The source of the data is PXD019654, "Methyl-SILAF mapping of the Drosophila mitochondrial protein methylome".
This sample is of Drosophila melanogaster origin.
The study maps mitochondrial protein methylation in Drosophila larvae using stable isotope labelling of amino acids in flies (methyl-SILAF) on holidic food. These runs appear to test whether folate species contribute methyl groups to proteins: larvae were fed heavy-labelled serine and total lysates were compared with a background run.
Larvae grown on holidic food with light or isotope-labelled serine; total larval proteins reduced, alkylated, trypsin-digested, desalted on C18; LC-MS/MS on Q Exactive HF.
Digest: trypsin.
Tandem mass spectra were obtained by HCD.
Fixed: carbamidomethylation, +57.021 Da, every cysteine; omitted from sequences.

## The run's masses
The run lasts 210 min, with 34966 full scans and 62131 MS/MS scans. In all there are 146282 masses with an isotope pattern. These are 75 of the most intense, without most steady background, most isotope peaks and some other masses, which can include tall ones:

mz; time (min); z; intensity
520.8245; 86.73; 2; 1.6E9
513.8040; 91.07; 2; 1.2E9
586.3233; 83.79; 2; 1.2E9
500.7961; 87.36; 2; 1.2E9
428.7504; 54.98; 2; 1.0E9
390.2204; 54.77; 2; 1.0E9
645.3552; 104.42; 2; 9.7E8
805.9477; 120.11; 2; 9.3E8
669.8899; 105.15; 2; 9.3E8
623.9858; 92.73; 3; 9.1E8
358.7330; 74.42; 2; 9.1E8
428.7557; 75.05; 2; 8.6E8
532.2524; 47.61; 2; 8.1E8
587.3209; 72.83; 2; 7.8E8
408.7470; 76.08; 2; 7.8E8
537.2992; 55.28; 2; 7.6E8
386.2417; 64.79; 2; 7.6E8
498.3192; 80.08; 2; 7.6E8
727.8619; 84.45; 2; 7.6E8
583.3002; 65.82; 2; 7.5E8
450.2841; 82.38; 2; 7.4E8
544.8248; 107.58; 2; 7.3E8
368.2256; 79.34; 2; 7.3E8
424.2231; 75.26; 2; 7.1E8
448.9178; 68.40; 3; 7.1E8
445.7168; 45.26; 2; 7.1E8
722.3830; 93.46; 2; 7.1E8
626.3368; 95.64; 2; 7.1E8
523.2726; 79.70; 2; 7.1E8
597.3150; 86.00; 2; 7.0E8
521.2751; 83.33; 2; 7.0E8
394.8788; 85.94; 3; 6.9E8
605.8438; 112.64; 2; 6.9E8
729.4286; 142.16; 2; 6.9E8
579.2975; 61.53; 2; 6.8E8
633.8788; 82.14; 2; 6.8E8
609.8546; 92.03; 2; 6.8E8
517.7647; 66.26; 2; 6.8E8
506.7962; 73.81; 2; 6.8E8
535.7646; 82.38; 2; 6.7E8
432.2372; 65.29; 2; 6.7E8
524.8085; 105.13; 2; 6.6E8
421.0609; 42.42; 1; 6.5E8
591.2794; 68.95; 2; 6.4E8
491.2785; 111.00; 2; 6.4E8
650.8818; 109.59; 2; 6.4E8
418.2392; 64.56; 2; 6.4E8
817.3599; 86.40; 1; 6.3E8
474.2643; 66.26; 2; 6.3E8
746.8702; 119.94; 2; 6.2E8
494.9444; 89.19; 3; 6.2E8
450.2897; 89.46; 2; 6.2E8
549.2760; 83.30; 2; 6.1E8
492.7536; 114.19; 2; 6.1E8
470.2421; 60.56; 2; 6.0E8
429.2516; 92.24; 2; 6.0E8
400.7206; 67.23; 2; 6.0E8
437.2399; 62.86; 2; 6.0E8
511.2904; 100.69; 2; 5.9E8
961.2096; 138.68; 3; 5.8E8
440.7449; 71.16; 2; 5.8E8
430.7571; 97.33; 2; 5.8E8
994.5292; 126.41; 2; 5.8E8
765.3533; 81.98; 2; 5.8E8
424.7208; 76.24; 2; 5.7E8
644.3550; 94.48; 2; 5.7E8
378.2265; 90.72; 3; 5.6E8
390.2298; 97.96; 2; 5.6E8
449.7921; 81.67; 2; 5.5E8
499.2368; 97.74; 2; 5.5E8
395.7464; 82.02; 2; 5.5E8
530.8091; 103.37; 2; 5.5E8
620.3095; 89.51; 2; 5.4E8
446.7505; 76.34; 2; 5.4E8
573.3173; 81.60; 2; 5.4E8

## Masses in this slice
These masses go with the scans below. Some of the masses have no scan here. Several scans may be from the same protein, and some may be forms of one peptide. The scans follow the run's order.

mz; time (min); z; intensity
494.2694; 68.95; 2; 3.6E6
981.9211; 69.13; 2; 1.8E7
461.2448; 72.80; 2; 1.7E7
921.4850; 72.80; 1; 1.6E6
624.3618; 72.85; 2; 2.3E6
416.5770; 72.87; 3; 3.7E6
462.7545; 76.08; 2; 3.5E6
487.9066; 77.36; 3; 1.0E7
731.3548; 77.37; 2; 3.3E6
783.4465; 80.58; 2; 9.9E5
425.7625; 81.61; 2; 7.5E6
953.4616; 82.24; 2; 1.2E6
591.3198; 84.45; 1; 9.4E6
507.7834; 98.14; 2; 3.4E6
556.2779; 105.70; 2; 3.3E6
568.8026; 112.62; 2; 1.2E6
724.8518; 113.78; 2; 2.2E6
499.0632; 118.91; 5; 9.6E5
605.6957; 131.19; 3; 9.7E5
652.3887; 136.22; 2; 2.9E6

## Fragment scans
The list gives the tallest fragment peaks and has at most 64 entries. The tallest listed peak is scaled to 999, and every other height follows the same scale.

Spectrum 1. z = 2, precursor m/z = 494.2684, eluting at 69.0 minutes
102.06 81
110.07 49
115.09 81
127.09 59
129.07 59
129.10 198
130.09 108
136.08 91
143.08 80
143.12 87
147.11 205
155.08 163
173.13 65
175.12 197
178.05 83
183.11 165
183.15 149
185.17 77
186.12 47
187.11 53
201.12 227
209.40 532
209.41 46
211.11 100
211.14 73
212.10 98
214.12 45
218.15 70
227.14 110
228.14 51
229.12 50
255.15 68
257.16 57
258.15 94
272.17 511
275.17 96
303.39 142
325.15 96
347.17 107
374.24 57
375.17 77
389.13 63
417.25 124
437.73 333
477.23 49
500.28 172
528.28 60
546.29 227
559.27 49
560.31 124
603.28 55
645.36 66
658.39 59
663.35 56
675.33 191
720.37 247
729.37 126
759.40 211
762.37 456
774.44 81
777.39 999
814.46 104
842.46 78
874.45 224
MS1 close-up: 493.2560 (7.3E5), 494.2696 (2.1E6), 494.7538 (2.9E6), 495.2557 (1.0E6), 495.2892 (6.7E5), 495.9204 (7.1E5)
Peak labels:
102.06 → E immonium
136.08 → Y immonium
175.12 → y1
183.15 → a2
211.14 → b2
212.10 → int PGG
255.15 → y2-NH3
272.17 → y2
375.17 → int PGGY
437.73 → y8^2
500.28 → y4
603.28 → int PGGYVE
663.35 → y5
720.37 → y6
777.39 → y7
874.45 → y8
Potential peptides:
1. LPGGYVEPR: almost certain
Protein: GH03273p (CG8128, Q961V9)

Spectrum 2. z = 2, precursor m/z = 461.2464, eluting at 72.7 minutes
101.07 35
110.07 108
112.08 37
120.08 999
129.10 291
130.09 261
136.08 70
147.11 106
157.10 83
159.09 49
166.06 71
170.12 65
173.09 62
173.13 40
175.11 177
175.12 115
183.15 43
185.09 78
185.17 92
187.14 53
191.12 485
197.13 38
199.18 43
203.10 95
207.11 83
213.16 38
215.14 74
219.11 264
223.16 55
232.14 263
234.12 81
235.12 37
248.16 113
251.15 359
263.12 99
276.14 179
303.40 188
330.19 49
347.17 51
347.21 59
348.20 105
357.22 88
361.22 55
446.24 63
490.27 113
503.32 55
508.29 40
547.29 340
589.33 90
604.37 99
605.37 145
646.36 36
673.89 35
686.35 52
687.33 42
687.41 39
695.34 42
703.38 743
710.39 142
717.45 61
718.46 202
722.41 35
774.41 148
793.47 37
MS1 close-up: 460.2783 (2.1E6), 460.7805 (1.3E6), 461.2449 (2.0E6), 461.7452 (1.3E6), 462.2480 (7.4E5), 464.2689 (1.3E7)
Peak labels:
120.08 → F immonium
129.10 → int GV-CO
157.10 → int GV
175.12 → y1
191.12 → a2
219.11 → b2
232.14 → y2
276.14 → b3
347.17 → y3
357.22 → int GVTV
446.24 → y4
547.29 → y5
646.36 → y6
686.35 → y7-NH3
703.38 → y7
774.41 → y8
Potential peptides:
1. FAGVTVDGR: almost certain
Protein: GH03273p (CG8128, Q961V9)

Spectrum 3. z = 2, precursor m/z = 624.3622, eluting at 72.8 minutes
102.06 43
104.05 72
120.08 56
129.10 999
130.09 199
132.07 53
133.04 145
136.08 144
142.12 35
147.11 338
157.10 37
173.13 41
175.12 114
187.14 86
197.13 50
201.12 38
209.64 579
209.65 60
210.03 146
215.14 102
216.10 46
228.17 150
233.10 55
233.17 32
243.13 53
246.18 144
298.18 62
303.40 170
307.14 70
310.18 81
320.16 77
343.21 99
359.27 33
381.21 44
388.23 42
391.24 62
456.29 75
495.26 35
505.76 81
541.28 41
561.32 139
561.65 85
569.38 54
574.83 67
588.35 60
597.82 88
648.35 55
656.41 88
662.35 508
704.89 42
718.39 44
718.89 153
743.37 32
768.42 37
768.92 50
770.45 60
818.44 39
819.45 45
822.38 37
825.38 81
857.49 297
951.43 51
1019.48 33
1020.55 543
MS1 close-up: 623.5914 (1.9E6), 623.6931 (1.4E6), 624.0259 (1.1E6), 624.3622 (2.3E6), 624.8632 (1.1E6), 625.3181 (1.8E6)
Peak labels:
136.08 → Y immonium
175.12 → y1
228.17 → b2
343.21 → y3
391.24 → b3
456.29 → y4
569.38 → y5
574.83 → y10^2
656.41 → y6
770.45 → y7
857.49 → y8
1020.55 → y9
Potential peptides:
1. VKYSNSILPAR: almost certain
Protein: LP12049p (Dmel\CG5506, Q9VVM2)

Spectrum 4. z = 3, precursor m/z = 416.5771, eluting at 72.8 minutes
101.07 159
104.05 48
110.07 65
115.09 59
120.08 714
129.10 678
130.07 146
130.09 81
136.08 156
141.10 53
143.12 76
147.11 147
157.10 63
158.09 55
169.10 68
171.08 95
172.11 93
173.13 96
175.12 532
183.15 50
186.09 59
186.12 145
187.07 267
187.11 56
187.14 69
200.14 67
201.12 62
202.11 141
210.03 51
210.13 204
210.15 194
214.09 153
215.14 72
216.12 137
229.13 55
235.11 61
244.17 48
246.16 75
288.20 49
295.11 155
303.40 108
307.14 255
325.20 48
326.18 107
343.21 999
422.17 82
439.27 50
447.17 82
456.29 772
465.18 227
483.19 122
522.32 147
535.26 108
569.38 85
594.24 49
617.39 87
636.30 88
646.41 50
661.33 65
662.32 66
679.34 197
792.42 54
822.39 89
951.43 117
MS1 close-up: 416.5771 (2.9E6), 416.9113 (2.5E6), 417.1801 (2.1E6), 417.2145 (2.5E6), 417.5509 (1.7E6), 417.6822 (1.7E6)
Same neutral mass as scan 3, in a different charge state and at about the same time. Shared peaks include scan 3's y1, y3, y4 and y5.
Peak labels:
136.08 → Y immonium
158.09 → y1-NH3
172.11 → y3^2
175.12 → y1
229.13 → y2-NH3
246.16 → y2
325.20 → y3-H2O
326.18 → y3-NH3
343.21 → y3
439.27 → y4-NH3
456.29 → y4
569.38 → y5
661.33 → b6-H2O
662.32 → b6-NH3
679.34 → b6
Potential peptides:
1. VKYSNSILPAR: highly likely
Protein: LP12049p (Dmel\CG5506, Q9VVM2)
Likely also present: VAKEWTLDCK/3 at m/z 417.21, with y1 147.11, y2 307.14, y3 422.17, y4 535.26, y5 636.30, y6 822.39, y7 951.43

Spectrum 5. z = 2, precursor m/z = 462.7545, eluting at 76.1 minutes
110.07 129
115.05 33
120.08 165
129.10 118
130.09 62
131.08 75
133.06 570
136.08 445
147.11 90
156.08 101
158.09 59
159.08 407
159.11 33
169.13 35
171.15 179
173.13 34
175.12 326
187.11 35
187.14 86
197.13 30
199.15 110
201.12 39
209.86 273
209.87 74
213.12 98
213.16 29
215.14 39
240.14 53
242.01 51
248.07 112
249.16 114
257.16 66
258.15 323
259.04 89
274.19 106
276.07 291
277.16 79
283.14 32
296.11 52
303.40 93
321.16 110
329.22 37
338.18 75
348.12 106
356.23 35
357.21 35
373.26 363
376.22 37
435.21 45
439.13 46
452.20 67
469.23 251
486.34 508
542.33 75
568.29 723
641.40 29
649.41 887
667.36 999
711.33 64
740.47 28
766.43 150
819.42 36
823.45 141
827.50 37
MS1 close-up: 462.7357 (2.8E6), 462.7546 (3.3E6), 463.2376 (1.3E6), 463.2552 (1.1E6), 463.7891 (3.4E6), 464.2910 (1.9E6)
Peak labels:
131.08 → a2
136.08 → Y immonium
158.09 → y1-NH3
159.08 → b2
171.15 → int VV-CO
175.12 → y1
199.15 → int VV
240.14 → b3-H2O
258.15 → b3
321.16 → y2-NH3
329.22 → a4
338.18 → y2
357.21 → b4
452.20 → y3-NH3
469.23 → y3
568.29 → y4
667.36 → y5
766.43 → y6
823.45 → y7
Potential peptides:
1. TGVVVMYR: almost certain
Protein: GH03273p (CG8128, Q961V9)

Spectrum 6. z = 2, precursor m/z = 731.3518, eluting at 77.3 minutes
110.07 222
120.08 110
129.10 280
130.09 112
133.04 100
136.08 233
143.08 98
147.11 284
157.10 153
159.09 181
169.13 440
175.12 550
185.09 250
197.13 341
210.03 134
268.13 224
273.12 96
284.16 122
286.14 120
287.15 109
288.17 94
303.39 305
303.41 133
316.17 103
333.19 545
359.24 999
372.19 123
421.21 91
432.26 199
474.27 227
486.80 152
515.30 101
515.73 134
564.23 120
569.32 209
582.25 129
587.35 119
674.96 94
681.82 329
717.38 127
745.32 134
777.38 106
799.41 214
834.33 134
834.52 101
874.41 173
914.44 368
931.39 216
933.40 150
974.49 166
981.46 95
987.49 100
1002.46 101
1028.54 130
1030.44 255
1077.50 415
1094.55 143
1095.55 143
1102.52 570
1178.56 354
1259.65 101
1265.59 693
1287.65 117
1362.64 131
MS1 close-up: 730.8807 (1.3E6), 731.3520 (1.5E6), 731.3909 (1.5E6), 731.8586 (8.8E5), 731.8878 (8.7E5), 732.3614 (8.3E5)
Peak labels:
110.07 → H immonium
129.10 → y1-H2O
130.09 → y1-NH3
136.08 → Y immonium
147.11 → y1
157.10 → int PS-CO
159.09 → W immonium
169.13 → a2
185.09 → int PS
197.13 → b2
268.13 → int PST-H2O
284.16 → b3
286.14 → int PST
316.17 → y2-NH3
333.19 → y2
432.26 → y3
515.73 → b9^2
564.23 → int PSTYD
569.32 → y4
681.82 → y11^2
799.41 → y6
914.44 → y7
1002.46 → a9
1030.44 → b9
1077.50 → y8
1178.56 → y9
1265.59 → y10
1362.64 → y11
Potential peptides:
1. VPSTYDTEHVWK: highly likely
Protein: LP12049p (Dmel\CG5506, Q9VVM2)

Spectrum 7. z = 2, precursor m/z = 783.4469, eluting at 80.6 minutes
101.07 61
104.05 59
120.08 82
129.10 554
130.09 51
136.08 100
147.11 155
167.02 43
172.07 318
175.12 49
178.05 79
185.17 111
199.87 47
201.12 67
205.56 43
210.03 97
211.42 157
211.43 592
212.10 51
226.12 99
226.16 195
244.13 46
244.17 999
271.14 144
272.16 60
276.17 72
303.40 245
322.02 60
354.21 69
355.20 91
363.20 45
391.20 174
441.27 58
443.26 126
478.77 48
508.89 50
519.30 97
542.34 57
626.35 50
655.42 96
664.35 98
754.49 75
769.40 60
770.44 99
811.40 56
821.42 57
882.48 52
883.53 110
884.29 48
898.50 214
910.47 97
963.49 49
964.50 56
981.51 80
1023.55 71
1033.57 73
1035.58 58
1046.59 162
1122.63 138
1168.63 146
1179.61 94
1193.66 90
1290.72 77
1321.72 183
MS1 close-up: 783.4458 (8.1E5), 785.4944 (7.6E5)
Peak labels:
101.07 → Q immonium
120.08 → F immonium
129.10 → y1-H2O
130.09 → y1-NH3
136.08 → Y immonium
147.11 → y1
226.12 → int QP
226.16 → y2-H2O
244.13 → int DK
244.17 → y2
276.17 → b2
354.21 → y3-H2O
355.20 → y3-NH3
363.20 → a3
391.20 → b3
441.27 → int EVLV
443.26 → y4
519.30 → b4
542.34 → y5
655.42 → y6
664.35 → b5-H2O
754.49 → y7
811.40 → b6
882.48 → a7
883.53 → y8
910.47 → b7
1023.55 → b8
1046.59 → y9
1122.63 → b9
1193.66 → b10
1321.72 → b11
Potential peptides:
1. KFDKYEVLVAQPK at M+1: almost certain
Protein: LP12049p (Dmel\CG5506, Q9VVM2)

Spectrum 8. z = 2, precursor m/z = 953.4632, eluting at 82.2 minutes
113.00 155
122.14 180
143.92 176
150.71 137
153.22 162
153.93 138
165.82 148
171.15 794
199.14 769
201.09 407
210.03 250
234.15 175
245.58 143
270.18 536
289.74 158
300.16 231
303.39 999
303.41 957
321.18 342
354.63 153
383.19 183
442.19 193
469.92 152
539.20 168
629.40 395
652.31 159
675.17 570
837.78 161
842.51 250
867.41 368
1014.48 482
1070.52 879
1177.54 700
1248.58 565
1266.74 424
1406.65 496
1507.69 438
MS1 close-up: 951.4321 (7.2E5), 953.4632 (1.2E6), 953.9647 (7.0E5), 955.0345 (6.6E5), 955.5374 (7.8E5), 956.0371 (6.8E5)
Peak labels:
171.15 → a2
199.14 → b2
201.09 → int AE
234.15 → y2
270.18 → b3
300.16 → int VAE
321.18 → y3
652.31 → y6
867.41 → y8
1014.48 → y9
1177.54 → y10
1248.58 → y11
1406.65 → y13
1507.69 → y14
Potential peptides:
1. VVAETGTAYFNTETTSSK: almost certain
Protein: LP12049p (Dmel\CG5506, Q9VVM2)

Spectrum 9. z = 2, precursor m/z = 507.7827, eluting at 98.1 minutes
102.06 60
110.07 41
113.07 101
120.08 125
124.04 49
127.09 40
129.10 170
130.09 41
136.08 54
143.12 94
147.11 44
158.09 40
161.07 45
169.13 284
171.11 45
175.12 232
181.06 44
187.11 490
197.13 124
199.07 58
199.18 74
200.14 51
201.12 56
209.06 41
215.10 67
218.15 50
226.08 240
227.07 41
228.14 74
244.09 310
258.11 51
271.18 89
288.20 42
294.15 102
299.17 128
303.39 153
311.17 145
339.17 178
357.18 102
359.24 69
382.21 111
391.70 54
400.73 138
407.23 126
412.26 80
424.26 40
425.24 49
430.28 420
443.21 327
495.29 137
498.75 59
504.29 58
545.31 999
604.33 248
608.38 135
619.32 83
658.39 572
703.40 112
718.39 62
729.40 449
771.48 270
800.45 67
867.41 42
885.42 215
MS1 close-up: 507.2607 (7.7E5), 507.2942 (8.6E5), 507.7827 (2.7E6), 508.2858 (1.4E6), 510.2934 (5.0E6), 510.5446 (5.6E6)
Peak labels:
102.06 → a1
158.09 → y1-NH3
175.12 → y1
200.14 → int NL-CO
226.08 → b2-H2O
227.07 → b2-NH3
228.14 → int NL
244.09 → b2
258.11 → int DAA
271.18 → y2-NH3
288.20 → y2
339.17 → b3-H2O
357.18 → b3
359.24 → y3
430.28 → y4
545.31 → y5
658.39 → y6
771.48 → y7
Potential peptides:
1. ENLIDAAIR: almost certain
Protein: GH03273p (CG8128, Q961V9)

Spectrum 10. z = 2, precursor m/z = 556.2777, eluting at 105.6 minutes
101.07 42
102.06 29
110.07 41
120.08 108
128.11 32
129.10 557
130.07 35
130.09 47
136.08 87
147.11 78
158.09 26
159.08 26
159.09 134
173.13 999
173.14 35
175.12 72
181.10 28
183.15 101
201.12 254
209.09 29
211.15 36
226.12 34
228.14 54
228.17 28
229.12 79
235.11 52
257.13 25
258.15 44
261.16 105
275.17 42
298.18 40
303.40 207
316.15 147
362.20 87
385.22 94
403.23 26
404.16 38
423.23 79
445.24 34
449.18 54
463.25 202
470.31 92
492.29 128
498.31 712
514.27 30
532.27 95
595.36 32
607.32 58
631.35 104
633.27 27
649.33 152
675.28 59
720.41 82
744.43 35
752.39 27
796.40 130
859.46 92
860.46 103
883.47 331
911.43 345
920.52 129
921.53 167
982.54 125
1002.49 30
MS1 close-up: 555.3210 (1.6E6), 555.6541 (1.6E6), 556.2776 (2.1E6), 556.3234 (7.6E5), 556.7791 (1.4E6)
Peak labels:
120.08 → F immonium
129.10 → y1-H2O
130.09 → y1-NH3
147.11 → y1
159.09 → W immonium
173.13 → a2
201.12 → b2
261.16 → y2
316.15 → b3
362.20 → y3
445.24 → y4-H2O
449.18 → int DFW
463.25 → y4
649.33 → y5
796.40 → y6
911.43 → y7
Potential peptides:
1. SLDFWTTNK: almost certain
Protein: GH03273p (CG8128, Q961V9)

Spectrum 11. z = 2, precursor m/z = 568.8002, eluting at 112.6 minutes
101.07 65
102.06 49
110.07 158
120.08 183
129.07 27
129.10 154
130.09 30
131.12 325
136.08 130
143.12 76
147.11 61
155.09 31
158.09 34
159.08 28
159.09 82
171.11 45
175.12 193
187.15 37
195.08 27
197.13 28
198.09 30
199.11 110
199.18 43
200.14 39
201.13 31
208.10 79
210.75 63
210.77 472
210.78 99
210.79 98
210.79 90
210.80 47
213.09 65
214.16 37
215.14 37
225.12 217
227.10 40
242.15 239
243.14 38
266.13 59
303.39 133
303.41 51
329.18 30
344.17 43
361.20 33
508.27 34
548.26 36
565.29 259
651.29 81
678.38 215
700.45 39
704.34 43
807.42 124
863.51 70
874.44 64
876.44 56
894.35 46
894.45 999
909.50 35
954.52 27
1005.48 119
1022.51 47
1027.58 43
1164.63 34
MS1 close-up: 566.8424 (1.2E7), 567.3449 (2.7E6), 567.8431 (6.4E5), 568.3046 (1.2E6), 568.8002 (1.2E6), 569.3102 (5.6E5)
Peak labels:
101.07 → Q immonium
102.06 → E immonium
120.08 → F immonium
143.12 → int LG-CO
158.09 → y1-NH3
159.09 → W immonium
171.11 → int LG
175.12 → y1
214.16 → a2
215.14 → int EL-CO
225.12 → b2-NH3
242.15 → b2
243.14 → int EL
329.18 → b3
344.17 → y2-NH3
361.20 → y2
508.27 → y3
548.26 → y4-NH3
565.29 → y4
678.38 → y5
807.42 → y6
876.44 → y7-H2O
894.45 → y7
1005.48 → y8-NH3
1022.51 → y8
Potential peptides:
1. LQSELGFWR at M+1: highly likely

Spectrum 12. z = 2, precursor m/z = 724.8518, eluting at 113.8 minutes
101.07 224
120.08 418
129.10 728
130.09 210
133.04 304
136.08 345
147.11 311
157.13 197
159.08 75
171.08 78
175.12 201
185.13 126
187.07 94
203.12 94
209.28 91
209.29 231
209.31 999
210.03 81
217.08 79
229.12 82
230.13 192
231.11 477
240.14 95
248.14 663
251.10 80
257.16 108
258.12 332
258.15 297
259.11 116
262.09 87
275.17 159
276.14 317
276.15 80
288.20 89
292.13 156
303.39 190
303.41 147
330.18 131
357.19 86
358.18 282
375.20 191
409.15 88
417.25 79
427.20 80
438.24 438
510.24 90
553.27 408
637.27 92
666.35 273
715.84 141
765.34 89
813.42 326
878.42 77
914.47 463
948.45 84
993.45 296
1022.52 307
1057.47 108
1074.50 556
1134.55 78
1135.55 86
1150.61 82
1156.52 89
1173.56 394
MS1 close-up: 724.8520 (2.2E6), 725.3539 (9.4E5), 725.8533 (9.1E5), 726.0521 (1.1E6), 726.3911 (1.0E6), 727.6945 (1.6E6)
Peak labels:
101.07 → a1
120.08 → F immonium
129.10 → y1-H2O
130.09 → y1-NH3
133.04 → C(cam) immonium
136.08 → Y immonium
147.11 → y1
229.12 → int LD
248.14 → a2
257.16 → y2-H2O
258.12 → b2-H2O
258.15 → y2-NH3
259.11 → b2-NH3
262.09 → int CT
275.17 → y2
276.14 → b2
292.13 → int YQ
357.19 → b3-H2O
358.18 → b3-NH3
375.20 → b3
409.15 → int CTF
438.24 → y3
553.27 → y4
666.35 → y5
715.84 → p-H2O^2
765.34 → b6-H2O
813.42 → y6
878.42 → b7-H2O
914.47 → y7
993.45 → b8-H2O
1057.47 → y8-NH3
1074.50 → y8
1156.52 → b9-H2O
1173.56 → y9
Potential peptides:
1. QFVCTFLDYQK: almost certain
Protein: GH03273p (CG8128, Q961V9)

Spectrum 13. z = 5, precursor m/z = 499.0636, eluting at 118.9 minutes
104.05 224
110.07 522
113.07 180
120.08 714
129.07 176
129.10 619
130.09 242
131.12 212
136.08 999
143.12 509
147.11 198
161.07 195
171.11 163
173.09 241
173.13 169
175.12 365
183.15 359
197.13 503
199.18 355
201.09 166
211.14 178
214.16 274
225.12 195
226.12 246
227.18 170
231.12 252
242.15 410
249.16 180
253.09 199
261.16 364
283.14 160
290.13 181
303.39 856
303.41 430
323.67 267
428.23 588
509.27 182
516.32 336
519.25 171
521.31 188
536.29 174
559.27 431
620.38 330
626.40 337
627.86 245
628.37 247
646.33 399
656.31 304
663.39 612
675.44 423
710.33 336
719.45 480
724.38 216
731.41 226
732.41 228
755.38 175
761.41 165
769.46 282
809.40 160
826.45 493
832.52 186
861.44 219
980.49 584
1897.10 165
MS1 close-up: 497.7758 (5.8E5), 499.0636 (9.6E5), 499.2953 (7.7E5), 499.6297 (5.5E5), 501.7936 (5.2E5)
Peak labels:
104.05 → M immonium
110.07 → H immonium
136.08 → Y immonium
175.12 → y1
214.16 → a2
225.12 → b2-NH3
242.15 → b2
428.23 → b3
519.25 → y4
559.27 → b4
656.31 → b5
755.38 → y6
761.41 → y12^2
861.44 → y14^2
980.49 → y8
Potential peptides:
1. IQWMPIAEYLKHPQVHETNR at M+1: almost certain
Protein: GH03273p (CG8128, Q961V9)

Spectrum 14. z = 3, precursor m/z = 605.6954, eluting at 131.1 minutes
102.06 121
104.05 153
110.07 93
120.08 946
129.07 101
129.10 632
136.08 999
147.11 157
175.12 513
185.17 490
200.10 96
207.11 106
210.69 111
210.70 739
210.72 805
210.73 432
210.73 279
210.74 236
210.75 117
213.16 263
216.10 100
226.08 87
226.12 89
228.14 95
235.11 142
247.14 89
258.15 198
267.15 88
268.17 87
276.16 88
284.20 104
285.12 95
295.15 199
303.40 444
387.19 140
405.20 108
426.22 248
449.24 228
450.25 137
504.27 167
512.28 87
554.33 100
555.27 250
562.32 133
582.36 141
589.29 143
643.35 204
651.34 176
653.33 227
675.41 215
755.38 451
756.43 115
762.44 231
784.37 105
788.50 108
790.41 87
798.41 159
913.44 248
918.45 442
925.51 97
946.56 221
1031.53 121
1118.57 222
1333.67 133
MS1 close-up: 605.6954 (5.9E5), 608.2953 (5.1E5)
Peak labels:
129.10 → y1-H2O
147.11 → y1
258.15 → y2-NH3
449.24 → y4
562.32 → y5
643.35 → b7
675.41 → y6
756.43 → b8
762.44 → b16-NH3^2
946.56 → y9
Potential peptides:
1. AKTDGGILIGTLLLSSQK: highly likely
Protein: LP12049p (Dmel\CG5506, Q9VVM2)

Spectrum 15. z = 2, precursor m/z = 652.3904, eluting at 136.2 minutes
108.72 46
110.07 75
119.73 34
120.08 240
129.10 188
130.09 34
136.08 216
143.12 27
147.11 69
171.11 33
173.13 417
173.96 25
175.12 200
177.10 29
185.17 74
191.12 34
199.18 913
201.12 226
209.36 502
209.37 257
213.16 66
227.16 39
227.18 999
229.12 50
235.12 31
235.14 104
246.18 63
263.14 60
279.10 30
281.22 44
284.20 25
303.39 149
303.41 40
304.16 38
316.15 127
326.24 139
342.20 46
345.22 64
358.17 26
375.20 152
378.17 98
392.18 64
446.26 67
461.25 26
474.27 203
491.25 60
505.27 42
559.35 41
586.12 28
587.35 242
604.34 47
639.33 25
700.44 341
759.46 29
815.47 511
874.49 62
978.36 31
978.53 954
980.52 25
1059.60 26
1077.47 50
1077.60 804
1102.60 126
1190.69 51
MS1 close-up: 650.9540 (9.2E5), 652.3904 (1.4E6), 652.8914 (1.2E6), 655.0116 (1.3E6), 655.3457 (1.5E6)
Peak labels:
136.08 → Y immonium
143.12 → int VA-CO
171.11 → int VA
175.12 → y1
185.17 → int LV-CO
199.18 → a2
201.12 → int DI-CO
213.16 → int LV
227.18 → b2
229.12 → int DI
235.14 → int VY-CO
263.14 → int VY
279.10 → int YD
284.20 → int LVA
304.16 → y2
326.24 → b3
342.20 → int DIL
358.17 → y3-NH3
375.20 → y3
378.17 → int VYD
392.18 → int YDI
474.27 → y4
491.25 → int LVYD
505.27 → int YDIL
587.35 → y5
604.34 → b5
700.44 → y6
815.47 → y7
978.53 → y8
1077.60 → y9
1190.69 → y10
Potential peptides:
1. LLVYDILVAER: almost certain
Protein: LP12049p (Dmel\CG5506, Q9VVM2)

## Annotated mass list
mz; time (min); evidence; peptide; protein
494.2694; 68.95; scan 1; LPGGYVEPR; GH03273p (Q961V9)
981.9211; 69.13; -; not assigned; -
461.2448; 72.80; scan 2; FAGVTVDGR; GH03273p (Q961V9)
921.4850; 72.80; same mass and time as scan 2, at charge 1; FAGVTVDGR; GH03273p (Q961V9)
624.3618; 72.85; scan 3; VKYSNSILPAR; LP12049p (Q9VVM2)
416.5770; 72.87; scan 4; VKYSNSILPAR; LP12049p (Q9VVM2)
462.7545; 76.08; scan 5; TGVVVMYR; GH03273p (Q961V9)
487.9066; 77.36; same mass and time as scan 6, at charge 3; VPSTYDTEHVWK; LP12049p (Q9VVM2)
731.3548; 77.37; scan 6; VPSTYDTEHVWK; LP12049p (Q9VVM2)
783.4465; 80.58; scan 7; KFDKYEVLVAQPK at M+1; LP12049p (Q9VVM2)
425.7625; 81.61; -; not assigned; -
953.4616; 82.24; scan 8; VVAETGTAYFNTETTSSK; LP12049p (Q9VVM2)
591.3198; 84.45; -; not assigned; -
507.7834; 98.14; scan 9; ENLIDAAIR; GH03273p (Q961V9)
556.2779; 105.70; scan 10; SLDFWTTNK; GH03273p (Q961V9)
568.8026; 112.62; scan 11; LQSELGFWR at M+1; -
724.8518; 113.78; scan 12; QFVCTFLDYQK; GH03273p (Q961V9)
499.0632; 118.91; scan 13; IQWMPIAEYLKHPQVHETNR at M+1; GH03273p (Q961V9)
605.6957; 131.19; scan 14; AKTDGGILIGTLLLSSQK; LP12049p (Q9VVM2)
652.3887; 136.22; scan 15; LLVYDILVAER; LP12049p (Q9VVM2)

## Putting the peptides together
- Scans 1, 2, 5, 9, 10, 12 and 13: 7 peptides of GH03273p (CG8128, Q961V9). These scans cover residues 74-82, 98-106, 137-144, 191-208 and 262-292 of its 330 residues.
- Scans 3, 4, 6, 7, 8, 14 and 15: 6 peptides of LP12049p (Dmel\CG5506, Q9VVM2). These scans cover residues 18-29, 58-97, 132-149 and 162-174 of its 180 residues.